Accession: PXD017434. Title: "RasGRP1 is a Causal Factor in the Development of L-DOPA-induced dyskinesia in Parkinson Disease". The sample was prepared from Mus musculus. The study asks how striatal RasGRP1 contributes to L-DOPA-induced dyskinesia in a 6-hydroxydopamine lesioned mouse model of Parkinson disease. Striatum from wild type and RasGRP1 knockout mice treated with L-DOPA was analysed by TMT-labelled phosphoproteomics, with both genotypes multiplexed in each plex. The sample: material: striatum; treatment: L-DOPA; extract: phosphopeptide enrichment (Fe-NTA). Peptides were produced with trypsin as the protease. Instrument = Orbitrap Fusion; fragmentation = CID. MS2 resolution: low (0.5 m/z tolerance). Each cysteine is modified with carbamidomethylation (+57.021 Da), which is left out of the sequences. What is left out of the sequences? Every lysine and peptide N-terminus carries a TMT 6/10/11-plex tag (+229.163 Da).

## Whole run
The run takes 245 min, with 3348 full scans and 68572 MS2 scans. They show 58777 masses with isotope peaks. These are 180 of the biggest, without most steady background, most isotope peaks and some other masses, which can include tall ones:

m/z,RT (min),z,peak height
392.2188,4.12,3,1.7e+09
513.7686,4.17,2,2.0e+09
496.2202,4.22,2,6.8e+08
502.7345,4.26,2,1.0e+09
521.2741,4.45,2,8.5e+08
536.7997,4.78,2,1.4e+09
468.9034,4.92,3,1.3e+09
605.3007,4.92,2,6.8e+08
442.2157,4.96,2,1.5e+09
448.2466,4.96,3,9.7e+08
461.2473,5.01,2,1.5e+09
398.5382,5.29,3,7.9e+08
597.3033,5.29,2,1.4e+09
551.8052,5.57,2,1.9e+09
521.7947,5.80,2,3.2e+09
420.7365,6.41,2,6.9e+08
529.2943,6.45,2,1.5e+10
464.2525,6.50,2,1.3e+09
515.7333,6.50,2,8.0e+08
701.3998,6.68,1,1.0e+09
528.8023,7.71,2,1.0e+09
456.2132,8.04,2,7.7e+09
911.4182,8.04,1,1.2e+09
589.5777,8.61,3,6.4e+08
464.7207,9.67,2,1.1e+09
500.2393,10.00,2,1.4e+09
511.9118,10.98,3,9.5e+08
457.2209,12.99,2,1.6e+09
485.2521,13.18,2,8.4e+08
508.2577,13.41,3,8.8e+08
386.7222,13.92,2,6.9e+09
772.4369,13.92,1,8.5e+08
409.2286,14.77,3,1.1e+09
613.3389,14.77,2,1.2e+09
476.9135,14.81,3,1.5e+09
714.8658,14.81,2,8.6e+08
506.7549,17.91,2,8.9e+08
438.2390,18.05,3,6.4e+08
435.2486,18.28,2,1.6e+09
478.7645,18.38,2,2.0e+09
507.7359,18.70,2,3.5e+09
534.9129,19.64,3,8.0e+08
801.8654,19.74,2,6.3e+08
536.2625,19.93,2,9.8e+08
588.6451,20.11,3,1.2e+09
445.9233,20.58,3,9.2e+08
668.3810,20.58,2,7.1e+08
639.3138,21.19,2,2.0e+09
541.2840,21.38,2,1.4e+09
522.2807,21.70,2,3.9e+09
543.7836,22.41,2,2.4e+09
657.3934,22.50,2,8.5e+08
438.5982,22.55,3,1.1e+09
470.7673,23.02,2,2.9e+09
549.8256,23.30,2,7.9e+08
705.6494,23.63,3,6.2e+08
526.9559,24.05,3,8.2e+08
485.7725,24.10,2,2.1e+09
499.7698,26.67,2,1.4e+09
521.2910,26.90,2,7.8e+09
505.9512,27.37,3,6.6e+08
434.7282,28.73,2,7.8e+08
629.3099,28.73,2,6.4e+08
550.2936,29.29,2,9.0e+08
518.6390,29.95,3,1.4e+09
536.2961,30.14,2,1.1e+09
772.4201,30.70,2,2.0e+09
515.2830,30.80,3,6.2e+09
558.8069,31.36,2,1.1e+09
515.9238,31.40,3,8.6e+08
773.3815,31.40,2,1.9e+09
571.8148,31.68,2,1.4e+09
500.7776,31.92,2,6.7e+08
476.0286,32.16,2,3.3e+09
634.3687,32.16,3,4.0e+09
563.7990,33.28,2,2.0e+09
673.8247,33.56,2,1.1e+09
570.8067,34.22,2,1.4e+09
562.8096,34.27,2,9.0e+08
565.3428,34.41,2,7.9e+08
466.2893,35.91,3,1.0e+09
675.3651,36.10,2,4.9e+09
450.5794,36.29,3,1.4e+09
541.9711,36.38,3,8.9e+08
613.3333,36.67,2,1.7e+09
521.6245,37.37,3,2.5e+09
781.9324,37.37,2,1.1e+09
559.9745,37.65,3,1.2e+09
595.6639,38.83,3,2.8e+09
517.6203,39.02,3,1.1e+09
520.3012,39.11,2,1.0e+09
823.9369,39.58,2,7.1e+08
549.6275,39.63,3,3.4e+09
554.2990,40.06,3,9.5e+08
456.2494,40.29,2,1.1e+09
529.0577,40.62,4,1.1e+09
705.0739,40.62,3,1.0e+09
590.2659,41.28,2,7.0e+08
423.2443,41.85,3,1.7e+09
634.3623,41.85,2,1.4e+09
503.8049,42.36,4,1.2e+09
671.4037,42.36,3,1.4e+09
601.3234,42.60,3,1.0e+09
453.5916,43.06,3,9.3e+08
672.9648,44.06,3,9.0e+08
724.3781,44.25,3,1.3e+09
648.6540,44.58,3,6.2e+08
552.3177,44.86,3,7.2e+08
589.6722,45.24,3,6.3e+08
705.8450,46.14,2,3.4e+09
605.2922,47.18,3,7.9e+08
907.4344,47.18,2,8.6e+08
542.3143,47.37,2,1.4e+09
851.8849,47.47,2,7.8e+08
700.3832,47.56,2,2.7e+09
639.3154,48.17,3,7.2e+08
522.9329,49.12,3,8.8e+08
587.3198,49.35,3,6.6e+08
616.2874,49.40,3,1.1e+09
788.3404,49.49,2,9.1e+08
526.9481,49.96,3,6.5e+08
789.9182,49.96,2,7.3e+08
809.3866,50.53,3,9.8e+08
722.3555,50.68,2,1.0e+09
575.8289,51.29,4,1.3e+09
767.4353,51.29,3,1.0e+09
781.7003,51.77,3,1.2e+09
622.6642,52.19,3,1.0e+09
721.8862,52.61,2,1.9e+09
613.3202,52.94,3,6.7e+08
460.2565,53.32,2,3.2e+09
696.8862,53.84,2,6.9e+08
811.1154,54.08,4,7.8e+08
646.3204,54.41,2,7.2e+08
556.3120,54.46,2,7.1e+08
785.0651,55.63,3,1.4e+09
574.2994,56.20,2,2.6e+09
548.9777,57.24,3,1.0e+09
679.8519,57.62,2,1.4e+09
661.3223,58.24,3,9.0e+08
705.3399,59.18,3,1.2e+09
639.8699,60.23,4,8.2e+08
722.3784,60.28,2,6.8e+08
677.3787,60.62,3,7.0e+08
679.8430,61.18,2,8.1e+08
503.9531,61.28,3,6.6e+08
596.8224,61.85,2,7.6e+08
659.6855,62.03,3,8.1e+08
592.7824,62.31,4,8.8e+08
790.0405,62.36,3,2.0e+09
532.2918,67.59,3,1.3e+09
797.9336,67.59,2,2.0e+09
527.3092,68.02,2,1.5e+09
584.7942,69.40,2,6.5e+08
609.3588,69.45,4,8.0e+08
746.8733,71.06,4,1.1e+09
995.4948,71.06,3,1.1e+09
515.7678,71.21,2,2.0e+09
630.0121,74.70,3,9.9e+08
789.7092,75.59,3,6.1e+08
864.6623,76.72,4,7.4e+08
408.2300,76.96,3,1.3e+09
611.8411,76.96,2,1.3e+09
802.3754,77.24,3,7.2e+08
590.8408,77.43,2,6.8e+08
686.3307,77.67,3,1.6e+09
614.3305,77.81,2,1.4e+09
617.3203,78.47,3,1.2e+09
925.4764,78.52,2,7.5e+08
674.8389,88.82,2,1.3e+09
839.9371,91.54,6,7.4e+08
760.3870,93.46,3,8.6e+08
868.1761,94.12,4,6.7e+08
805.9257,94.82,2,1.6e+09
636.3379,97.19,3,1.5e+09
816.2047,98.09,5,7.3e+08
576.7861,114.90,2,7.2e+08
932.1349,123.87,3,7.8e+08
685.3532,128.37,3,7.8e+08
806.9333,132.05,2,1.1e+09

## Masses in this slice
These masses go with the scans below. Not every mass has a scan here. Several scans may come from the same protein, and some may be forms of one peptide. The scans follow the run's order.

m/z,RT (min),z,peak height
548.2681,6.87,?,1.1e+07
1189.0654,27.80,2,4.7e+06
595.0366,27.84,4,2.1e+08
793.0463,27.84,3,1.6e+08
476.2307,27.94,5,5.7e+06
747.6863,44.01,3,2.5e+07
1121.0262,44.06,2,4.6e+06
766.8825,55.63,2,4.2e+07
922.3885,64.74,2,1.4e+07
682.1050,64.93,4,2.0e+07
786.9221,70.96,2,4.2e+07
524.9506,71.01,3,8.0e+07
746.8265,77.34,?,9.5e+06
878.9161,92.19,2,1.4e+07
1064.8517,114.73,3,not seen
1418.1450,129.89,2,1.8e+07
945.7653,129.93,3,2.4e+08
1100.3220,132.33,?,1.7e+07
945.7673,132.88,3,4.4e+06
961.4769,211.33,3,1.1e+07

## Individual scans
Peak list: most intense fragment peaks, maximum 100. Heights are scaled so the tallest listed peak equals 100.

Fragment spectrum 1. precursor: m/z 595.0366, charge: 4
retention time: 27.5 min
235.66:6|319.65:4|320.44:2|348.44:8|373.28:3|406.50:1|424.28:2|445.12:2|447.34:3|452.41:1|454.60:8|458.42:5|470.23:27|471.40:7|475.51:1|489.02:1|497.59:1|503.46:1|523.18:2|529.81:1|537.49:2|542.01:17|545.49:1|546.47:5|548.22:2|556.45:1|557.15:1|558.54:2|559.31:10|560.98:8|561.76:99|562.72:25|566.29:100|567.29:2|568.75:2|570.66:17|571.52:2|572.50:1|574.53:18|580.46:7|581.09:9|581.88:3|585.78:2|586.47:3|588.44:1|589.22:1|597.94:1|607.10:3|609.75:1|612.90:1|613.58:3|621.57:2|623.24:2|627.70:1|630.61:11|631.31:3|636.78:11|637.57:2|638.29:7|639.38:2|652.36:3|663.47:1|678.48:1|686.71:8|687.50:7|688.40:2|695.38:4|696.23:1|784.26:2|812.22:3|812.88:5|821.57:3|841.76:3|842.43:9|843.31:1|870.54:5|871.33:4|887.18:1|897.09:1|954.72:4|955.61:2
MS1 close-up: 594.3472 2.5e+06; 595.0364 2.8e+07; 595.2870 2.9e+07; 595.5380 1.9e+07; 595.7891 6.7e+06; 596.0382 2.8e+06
Best candidate: GHAGGQRPEPSS(+79.97)PDGPAPPTR, 0.90 or GHAGGQRPEPS(+79.97)SPDGPAPPTR, 0.10
The fragments leave the site open.
Source protein: GTP-binding protein REM 2 (Rem2, Q8VEL9)
Peak annotations (best match): y3 (373.28), y4 (470.23), y4++ (235.66), y6 (638.29), y7 (695.38), b7++ (447.34), b14+++ (561.76), b17+++ (636.78), b12-H3PO4++ (686.71), parent-H3PO4++++ (570.66), y4 isotope (471.40), y6 isotope (639.38), y7 isotope (696.23)

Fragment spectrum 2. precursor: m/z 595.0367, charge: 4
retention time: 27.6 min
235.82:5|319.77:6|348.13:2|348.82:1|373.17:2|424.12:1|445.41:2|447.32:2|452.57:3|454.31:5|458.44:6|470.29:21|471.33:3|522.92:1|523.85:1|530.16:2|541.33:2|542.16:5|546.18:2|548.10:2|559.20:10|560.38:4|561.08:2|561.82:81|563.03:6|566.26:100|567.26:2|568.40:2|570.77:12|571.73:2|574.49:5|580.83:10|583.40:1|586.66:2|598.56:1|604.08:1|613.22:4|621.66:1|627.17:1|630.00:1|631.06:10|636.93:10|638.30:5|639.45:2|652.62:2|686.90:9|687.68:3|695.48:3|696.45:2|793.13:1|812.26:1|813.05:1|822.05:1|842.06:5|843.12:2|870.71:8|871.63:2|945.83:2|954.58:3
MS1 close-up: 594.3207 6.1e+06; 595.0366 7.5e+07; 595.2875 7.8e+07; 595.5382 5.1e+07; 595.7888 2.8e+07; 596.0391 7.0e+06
The same precursor as scan 1 and at about the same time. The peaks in common include scan 1's b7++, b14+++, b17+++, y3, y4, y4++, y6 and y7.
Best candidate: GHAGGQRPEPSS(+79.97)PDGPAPPTR, 0.90 or GHAGGQRPEPS(+79.97)SPDGPAPPTR, 0.10
The fragments leave the site open.
Source protein: GTP-binding protein REM 2 (Rem2, Q8VEL9)
Peak annotations (best match): y3 (373.17), y4 (470.29), y4++ (235.82), y5 (541.33), y6 (638.30), y6++ (319.77), y7 (695.48), y9++ (454.31), b7++ (447.32), b14++ (842.06), b14+++ (561.82), b17+++ (636.93), b12-H3PO4++ (686.90), y12-H3PO4++ or b15+++ (580.83), b17-NH3+++ or b17-H2O+++ (631.06), parent-H3PO4++++ (570.77), y4 isotope (471.33), y6 isotope (639.45), y7 isotope (696.45)

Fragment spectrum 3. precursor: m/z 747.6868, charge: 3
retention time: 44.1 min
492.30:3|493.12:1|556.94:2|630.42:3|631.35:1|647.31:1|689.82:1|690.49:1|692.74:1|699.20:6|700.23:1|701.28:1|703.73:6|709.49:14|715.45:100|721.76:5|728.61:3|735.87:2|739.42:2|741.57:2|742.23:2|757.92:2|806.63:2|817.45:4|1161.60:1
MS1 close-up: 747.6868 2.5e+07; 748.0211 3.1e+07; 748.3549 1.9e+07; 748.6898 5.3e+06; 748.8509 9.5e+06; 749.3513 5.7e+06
Best candidate: AAEEARGS(+79.97)ETLGGGGGGAAGTR, 0.85
Source protein: Sodium- and chloride-dependent GABA transporter 3 (Slc6a11, P31650)
Peak annotations: y11 (817.45), b4 (630.42), y17-H3PO4++ (721.76), b8-H3PO4++ (492.30), b9-H3PO4++ (556.94), parent-H3PO4+++ (715.45), b4 isotope (631.35)

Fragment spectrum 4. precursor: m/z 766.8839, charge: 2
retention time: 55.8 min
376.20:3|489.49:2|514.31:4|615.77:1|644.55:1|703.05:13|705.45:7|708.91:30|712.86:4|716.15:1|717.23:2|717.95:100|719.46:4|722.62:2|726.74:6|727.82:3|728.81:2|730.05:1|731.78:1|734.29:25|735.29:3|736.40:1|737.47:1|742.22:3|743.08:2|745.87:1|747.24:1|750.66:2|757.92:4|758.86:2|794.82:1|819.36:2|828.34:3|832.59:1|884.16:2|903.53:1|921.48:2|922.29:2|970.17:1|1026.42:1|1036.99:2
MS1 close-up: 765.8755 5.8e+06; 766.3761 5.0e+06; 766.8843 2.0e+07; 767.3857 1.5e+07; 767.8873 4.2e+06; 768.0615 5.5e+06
Best candidate: QSS(+79.97)TDSELK, 0.55 or QS(+79.97)STDSELK, 0.40
The fragments leave the site open.
Source protein: R3H domain-containing protein 2 (R3hdm2, Q80TM6)
Peak annotations (best match): y1 (376.20), y4 (705.45), y6 (921.48), b5 (828.34), b3-H3PO4 (514.31), parent-H3PO4++ (717.95), parent-H2O++ (757.92)

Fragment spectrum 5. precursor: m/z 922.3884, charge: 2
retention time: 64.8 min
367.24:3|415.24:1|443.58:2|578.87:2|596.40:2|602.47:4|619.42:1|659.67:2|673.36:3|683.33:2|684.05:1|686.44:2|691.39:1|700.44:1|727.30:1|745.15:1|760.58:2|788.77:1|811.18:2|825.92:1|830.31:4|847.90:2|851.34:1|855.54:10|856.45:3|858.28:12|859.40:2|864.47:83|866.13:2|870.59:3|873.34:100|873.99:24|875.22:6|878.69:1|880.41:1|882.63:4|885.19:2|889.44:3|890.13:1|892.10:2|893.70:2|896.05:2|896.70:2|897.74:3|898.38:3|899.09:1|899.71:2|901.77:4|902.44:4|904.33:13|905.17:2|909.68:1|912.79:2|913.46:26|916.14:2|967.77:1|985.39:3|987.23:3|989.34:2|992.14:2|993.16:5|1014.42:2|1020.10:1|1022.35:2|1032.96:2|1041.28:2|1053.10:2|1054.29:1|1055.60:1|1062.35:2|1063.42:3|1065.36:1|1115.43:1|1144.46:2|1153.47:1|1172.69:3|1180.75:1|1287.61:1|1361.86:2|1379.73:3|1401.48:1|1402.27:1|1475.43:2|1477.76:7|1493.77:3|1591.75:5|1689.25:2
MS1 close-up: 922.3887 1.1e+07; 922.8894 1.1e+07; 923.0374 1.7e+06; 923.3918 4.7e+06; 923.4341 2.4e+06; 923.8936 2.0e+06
Best candidate: NVTESSS(+79.97)FSGGDNPH, 0.65 or NVTESS(+79.97)SFSGGDNPH, 0.25 or NVTES(+79.97)SSFSGGDNPH, 0.05
The fragments leave the site open.
Source protein: Myelin-associated glycoprotein (Mag, P20917)
Peak annotations (best match): y3 (367.24), b4 (673.36), b7 (1014.42), b12 (1477.76), b13 (1591.75), b8-H3PO4 (1063.42), b12-H3PO4 (1379.73), b13-H3PO4 (1493.77), parent-H3PO4++ (873.34), parent-H2O++ (913.46)

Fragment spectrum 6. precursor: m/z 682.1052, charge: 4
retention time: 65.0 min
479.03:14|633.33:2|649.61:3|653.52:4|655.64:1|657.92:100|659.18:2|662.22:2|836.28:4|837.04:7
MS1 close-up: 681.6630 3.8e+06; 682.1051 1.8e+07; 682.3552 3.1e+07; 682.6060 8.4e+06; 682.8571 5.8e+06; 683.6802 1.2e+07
Best candidate: KFQEQECPPS(+79.97)PEPTRK, 0.55
Source protein: Ras-related protein R-Ras2 (Rras2, P62071), if the peptide is right
Peak annotations: y3 (633.33), y6++ (479.03), b10-H3PO4++ (836.28), parent-H3PO4++++ (657.92)

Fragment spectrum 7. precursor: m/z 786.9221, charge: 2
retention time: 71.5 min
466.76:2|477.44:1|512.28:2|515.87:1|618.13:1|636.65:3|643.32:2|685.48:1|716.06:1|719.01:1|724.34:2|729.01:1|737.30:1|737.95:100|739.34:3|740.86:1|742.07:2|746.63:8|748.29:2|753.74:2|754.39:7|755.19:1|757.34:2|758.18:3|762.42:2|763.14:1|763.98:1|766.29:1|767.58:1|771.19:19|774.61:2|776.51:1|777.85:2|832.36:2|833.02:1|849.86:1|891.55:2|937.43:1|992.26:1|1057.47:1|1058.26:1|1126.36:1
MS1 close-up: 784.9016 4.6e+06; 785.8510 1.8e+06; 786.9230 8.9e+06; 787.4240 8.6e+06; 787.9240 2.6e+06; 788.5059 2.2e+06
Best candidate: RGS(+79.97)MPVPYK, 0.85
Source protein: GTP-binding protein REM 2 (Rem2, Q8VEL9)
Peak annotations: y5 (832.36), b3-H3PO4 (512.28), b4-H3PO4 (643.32), b4-NH3 (724.34), parent-H3PO4++ (737.95)

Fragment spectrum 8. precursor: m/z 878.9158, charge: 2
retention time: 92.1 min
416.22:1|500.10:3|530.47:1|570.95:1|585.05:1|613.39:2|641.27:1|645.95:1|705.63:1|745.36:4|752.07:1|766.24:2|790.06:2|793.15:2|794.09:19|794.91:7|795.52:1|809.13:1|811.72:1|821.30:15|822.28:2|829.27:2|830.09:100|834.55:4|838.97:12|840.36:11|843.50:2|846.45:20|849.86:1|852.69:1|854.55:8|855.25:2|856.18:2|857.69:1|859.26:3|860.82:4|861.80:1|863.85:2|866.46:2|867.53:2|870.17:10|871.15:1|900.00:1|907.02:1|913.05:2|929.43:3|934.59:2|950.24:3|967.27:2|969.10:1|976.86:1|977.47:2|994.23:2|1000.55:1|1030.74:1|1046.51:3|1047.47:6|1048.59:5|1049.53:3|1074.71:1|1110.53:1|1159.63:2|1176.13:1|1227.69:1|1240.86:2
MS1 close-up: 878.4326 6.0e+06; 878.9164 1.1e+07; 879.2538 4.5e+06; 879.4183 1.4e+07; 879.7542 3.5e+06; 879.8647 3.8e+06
Best candidate: SNS(+79.97)IQQMEQLNR, 0.65 or S(+79.97)NSIQQMEQLNR, 0.35
The fragments leave the site open.
Source protein: E3 ubiquitin-protein ligase HECW2 (Hecw2, Q6I6G8)
Peak annotations (best match): y8 (1046.51), y9 (1159.63), b3-H3PO4 (500.10), b4-H3PO4 (613.39), b5-H2O (821.30), b7-H3PO4 (1000.55), parent-H3PO4++ (830.09), parent-H2O++ (870.17)

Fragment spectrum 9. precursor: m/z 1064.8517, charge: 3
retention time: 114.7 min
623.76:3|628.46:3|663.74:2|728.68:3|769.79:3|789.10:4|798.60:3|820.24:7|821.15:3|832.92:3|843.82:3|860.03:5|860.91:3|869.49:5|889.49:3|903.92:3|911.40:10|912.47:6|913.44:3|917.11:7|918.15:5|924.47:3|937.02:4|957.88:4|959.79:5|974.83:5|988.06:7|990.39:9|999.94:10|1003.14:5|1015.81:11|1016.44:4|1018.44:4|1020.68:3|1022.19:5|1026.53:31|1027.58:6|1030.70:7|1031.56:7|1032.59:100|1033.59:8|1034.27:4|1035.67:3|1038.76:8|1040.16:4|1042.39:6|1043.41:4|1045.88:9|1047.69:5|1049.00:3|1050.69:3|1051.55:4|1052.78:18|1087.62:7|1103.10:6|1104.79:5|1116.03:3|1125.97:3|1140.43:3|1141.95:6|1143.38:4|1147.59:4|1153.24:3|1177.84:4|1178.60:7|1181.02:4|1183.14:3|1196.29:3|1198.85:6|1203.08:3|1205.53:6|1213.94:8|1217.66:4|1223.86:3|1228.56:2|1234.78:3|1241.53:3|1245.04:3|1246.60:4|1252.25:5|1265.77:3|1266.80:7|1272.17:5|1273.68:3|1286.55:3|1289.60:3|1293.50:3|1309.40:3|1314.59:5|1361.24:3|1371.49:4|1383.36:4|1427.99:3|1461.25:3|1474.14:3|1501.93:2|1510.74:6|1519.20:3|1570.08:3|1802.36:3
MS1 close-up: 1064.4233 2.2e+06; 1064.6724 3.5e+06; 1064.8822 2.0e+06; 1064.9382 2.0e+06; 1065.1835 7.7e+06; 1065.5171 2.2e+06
Best candidate: KNVTESS(+79.97)SFSGGDNPHVLYSPEFR, 0.30 or KNVTESSS(+79.97)FSGGDNPHVLYSPEFR, 0.25 or KNVTES(+79.97)SSFSGGDNPHVLYSPEFR, 0.20 or KNVTESSSFS(+79.97)GGDNPHVLYSPEFR, 0.15
The fragments leave the site open.
Source protein: Myelin-associated glycoprotein (Mag, P20917)
Peak annotations (best match): y9 (1147.59), y18++ (1038.76), b5 (1030.70), b8-H3PO4 (1273.68), y7 or y16++ (911.40), parent-H3PO4+++ (1032.59)

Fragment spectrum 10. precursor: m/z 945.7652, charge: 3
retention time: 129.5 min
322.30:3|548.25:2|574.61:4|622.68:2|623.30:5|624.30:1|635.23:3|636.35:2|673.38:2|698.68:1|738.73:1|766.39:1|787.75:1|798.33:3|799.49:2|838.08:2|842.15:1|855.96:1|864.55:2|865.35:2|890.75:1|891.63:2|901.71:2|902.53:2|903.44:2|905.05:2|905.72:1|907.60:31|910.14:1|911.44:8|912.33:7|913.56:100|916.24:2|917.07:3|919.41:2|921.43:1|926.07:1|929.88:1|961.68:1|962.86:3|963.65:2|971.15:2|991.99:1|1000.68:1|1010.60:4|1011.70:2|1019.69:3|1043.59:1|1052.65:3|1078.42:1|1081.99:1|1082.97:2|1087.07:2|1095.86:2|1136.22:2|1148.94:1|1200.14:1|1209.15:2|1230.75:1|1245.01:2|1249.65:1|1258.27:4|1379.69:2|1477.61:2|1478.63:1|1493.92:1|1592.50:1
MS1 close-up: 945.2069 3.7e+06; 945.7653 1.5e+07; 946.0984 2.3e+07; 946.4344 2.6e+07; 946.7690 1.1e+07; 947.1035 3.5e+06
Best candidate: NVTESS(+79.97)SFSGGDNPHVLYSPEFR, 0.30 or NVTES(+79.97)SSFSGGDNPHVLYSPEFR, 0.30 or NVTESSS(+79.97)FSGGDNPHVLYSPEFR, 0.25 or NVTESSSFS(+79.97)GGDNPHVLYSPEFR, 0.10
The fragments leave the site open.
Source protein: Myelin-associated glycoprotein (Mag, P20917)
Peak annotations (best match): y2 (322.30), y4 (548.25), y5 (635.23), y6 (798.33), y8 (1010.60), y9++ (574.61), y10++ (622.68), b16++ (962.86), b17++ (1019.69), b7-H3PO4 (916.24), b19-H3PO4++ (1095.86), y7 or y16++ (911.44), y8 isotope (1011.70)

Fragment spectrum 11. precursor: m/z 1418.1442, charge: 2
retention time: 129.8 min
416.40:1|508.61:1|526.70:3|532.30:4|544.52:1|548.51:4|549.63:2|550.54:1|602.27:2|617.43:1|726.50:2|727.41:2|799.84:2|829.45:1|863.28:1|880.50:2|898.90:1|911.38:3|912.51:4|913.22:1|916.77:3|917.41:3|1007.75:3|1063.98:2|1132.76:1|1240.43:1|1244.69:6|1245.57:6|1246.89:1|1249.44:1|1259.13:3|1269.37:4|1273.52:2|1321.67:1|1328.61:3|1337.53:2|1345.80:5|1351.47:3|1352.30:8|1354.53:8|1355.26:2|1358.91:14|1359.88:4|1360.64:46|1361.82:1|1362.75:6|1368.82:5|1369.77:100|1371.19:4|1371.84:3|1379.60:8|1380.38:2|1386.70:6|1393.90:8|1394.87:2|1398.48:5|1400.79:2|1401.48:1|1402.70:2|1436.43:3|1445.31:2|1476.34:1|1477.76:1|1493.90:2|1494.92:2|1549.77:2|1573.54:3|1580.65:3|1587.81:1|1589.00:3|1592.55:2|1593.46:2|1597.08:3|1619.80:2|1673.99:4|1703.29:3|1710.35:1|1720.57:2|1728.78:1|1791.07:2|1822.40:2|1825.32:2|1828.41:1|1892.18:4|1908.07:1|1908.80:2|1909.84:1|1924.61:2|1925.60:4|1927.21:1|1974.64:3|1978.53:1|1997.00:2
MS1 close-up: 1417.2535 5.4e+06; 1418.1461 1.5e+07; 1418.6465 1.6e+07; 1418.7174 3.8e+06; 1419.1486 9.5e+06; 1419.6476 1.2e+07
Best candidate: NVTES(+79.97)SSFSGGDNPHVLYSPEFR, 0.35 or NVTESS(+79.97)SFSGGDNPHVLYSPEFR, 0.25 or NVTESSSFS(+79.97)GGDNPHVLYSPEFR, 0.15 or NVT(+79.97)ESSSFSGGDNPHVLYSPEFR, 0.15
The fragments leave the site open.
Source protein: Myelin-associated glycoprotein (Mag, P20917)
Peak annotations (best match): y4 (548.51), y10 (1244.69), y11 (1358.91), b11 (1362.75), b6-H3PO4 (829.45), b7-H3PO4 (916.77), b11-NH3 (1345.80), b12-H3PO4 (1379.60), b13-H3PO4 (1493.90), y4 isotope (549.63), y11 isotope (1359.88), b13-H3PO4 isotope (1494.92)

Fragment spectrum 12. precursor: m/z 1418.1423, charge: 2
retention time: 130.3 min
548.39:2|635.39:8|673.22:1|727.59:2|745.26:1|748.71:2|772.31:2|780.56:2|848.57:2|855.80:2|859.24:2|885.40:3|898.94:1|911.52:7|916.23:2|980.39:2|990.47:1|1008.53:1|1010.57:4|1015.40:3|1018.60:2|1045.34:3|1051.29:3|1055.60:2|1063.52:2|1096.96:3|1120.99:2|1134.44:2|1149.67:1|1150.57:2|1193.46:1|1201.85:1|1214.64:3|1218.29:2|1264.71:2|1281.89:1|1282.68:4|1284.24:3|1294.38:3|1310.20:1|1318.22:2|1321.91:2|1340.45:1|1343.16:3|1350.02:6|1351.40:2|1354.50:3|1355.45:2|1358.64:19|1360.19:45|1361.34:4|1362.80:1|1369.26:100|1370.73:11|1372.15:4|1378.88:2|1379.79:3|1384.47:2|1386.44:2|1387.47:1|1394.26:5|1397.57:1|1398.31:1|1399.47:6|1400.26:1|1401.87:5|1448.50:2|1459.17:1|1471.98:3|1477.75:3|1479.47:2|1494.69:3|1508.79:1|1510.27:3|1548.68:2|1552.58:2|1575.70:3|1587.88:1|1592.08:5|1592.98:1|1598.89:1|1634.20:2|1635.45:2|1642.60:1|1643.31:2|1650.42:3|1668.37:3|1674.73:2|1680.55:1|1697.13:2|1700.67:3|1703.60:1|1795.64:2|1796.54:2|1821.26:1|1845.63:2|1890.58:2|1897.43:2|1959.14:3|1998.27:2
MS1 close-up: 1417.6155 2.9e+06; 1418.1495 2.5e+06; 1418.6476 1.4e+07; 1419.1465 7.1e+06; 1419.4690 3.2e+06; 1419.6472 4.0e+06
Best candidate: NVTES(+79.97)SSFSGGDNPHVLYSPEFR, 0.30 or NVTESS(+79.97)SFSGGDNPHVLYSPEFR, 0.30 or NVTESSS(+79.97)FSGGDNPHVLYSPEFR, 0.25 or NVTESSSFS(+79.97)GGDNPHVLYSPEFR, 0.05
The fragments leave the site open.
Source protein: Myelin-associated glycoprotein (Mag, P20917)
Peak annotations (best match): y5 (635.39), y7 (911.52), y8 (1010.57), y11 (1358.64), b12 (1477.75), b8-H3PO4 (1063.52), b9-H3PO4 (1150.57), b11-H3PO4 (1264.71), b12-H3PO4 (1379.79), parent-H3PO4++ (1369.26)

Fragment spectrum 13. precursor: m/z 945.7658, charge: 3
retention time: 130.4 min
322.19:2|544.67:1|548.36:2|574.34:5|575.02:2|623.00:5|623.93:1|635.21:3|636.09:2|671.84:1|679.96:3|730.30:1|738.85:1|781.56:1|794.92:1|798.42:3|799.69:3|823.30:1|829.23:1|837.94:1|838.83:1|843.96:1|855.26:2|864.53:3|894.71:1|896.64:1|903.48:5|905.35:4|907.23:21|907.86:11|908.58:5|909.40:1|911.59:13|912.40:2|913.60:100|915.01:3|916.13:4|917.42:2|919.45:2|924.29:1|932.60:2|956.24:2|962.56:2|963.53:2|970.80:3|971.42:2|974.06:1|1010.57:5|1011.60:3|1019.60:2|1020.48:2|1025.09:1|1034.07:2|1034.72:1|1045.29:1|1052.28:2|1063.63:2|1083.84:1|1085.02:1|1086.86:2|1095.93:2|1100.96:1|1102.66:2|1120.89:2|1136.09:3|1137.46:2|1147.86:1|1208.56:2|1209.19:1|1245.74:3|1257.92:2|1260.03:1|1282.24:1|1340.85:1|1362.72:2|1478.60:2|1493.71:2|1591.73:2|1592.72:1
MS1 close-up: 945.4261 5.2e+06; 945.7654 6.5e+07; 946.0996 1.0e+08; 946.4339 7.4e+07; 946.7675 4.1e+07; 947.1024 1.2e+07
Best candidate: NVTES(+79.97)SSFSGGDNPHVLYSPEFR, 0.40 or NVTESS(+79.97)SFSGGDNPHVLYSPEFR, 0.25 or NVT(+79.97)ESSSFSGGDNPHVLYSPEFR, 0.20 or NVTESSS(+79.97)FSGGDNPHVLYSPEFR, 0.10
The fragments leave the site open.
Source protein: Myelin-associated glycoprotein (Mag, P20917)
Peak annotations (best match): y2 (322.19), y4 (548.36), y5 (635.21), y6 (798.42), y8 (1010.57), y9++ (574.34), y10++ (623.00), y11++ (679.96), b13 (1591.73), b17++ (1019.60), b13-H3PO4 (1493.71), b15-H3PO4++ (864.53), b17-H3PO4++ (970.80), b18-H3PO4++ (1052.28), b21-H3PO4++ (1208.56), y7 or y16++ (911.59), y5 isotope (636.09), y8 isotope (1011.60), b13 isotope (1592.72)

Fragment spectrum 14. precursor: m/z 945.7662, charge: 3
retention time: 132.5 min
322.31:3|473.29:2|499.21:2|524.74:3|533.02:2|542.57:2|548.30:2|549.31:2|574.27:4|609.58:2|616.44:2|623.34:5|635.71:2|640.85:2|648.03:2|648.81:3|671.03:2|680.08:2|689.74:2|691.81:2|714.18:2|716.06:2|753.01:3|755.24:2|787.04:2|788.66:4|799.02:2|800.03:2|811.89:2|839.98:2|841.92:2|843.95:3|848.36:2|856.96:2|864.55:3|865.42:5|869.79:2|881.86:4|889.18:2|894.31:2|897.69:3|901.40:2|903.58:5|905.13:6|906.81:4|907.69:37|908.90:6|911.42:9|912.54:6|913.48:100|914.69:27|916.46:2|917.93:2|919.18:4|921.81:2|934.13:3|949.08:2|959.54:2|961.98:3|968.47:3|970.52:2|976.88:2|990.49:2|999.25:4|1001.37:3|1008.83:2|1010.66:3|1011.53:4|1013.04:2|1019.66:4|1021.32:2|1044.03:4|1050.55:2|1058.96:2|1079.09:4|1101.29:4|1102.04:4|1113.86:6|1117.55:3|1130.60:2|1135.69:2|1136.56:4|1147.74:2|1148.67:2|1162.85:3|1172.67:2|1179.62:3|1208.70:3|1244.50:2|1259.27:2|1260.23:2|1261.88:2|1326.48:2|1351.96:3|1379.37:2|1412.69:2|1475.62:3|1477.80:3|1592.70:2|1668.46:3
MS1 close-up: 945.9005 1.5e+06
Best candidate: NVTESSSFS(+79.97)GGDNPHVLYSPEFR, 0.35 or NVTES(+79.97)SSFSGGDNPHVLYSPEFR, 0.15 or NVT(+79.97)ESSSFSGGDNPHVLYSPEFR, 0.15 or NVTESSS(+79.97)FSGGDNPHVLYSPEFR, 0.15
The fragments leave the site open.
Source protein: Myelin-associated glycoprotein (Mag, P20917), if the peptide is right
Peak annotations (best match): y2 (322.31), y4 (548.30), y7 (911.42), y11++ (680.08), b12 (1477.80), b17++ (1019.66), y9-NH3 (1130.60), b7-H2O (916.46), b15-H3PO4++ (864.55), b17-H3PO4++ (970.52), b21-H3PO4++ (1208.70), y7 isotope (912.54)

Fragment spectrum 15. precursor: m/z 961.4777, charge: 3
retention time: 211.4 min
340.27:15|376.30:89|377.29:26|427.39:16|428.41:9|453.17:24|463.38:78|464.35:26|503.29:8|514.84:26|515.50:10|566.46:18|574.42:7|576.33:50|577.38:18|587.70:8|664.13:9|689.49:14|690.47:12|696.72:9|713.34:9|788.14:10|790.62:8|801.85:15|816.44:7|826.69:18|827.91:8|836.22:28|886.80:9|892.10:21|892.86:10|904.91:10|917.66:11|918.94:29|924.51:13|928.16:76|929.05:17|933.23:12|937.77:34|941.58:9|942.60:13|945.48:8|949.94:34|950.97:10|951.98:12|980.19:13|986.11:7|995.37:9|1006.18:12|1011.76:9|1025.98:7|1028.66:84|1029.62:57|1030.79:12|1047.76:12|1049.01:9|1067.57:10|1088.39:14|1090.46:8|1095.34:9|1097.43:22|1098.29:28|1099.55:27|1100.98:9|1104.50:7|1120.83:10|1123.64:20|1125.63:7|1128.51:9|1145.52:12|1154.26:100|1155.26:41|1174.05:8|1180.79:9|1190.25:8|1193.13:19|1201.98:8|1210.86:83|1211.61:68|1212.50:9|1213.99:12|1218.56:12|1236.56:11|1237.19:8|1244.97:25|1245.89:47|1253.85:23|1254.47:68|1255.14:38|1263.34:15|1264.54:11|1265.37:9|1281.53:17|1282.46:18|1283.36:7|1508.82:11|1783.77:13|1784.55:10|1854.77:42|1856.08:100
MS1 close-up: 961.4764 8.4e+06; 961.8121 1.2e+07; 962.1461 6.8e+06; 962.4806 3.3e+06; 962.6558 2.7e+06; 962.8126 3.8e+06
Best candidate: no peptide assigned

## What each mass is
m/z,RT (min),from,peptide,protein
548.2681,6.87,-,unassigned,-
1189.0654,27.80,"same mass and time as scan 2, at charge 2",GHAGGQRPEPSS(+79.97)PDGPAPPTR (site uncertain),Rem2
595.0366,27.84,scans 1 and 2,GHAGGQRPEPSS(+79.97)PDGPAPPTR (site uncertain),Rem2
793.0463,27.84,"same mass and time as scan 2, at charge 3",GHAGGQRPEPSS(+79.97)PDGPAPPTR (site uncertain),Rem2
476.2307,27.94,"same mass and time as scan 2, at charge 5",GHAGGQRPEPSS(+79.97)PDGPAPPTR (site uncertain),Rem2
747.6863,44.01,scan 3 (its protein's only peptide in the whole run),AAEEARGS(+79.97)ETLGGGGGGAAGTR,Slc6a11 (rests on one peptide)
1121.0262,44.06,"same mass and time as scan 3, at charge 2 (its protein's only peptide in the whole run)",AAEEARGS(+79.97)ETLGGGGGGAAGTR,Slc6a11 (rests on one peptide)
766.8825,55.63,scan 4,QSS(+79.97)TDSELK (site uncertain),R3hdm2
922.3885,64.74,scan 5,NVTESSS(+79.97)FSGGDNPH (site uncertain),Mag
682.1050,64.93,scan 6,KFQEQECPPS(+79.97)PEPTRK (uncertain),"Rras2, if the peptide is right"
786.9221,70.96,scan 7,RGS(+79.97)MPVPYK,Rem2
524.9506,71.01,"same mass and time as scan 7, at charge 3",RGS(+79.97)MPVPYK,Rem2
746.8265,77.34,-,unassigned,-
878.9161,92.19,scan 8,SNS(+79.97)IQQMEQLNR (site uncertain),Hecw2
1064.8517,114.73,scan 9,KNVTESS(+79.97)SFSGGDNPHVLYSPEFR (site uncertain),Mag
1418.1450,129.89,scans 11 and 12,NVTES(+79.97)SSFSGGDNPHVLYSPEFR (site uncertain),Mag
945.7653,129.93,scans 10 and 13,NVTES(+79.97)SSFSGGDNPHVLYSPEFR (site uncertain),Mag
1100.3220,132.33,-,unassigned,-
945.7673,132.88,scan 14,NVTESSSFS(+79.97)GGDNPHVLYSPEFR (only a guess),"Mag, if the peptide is right"
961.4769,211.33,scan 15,unassigned,-

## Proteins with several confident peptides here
- Scans 1, 2 and 7: 2 peptides of GTP-binding protein REM 2 (Rem2, Q8VEL9). These scans cover residues 67-75 and 285-305 of its 341 residues.
- Scans 5, 9, 10, 11, 12 and 13: 3 peptides of Myelin-associated glycoprotein (Mag, P20917). These scans cover residues 540-563 of its 627 residues. Scan 14 may belong here too.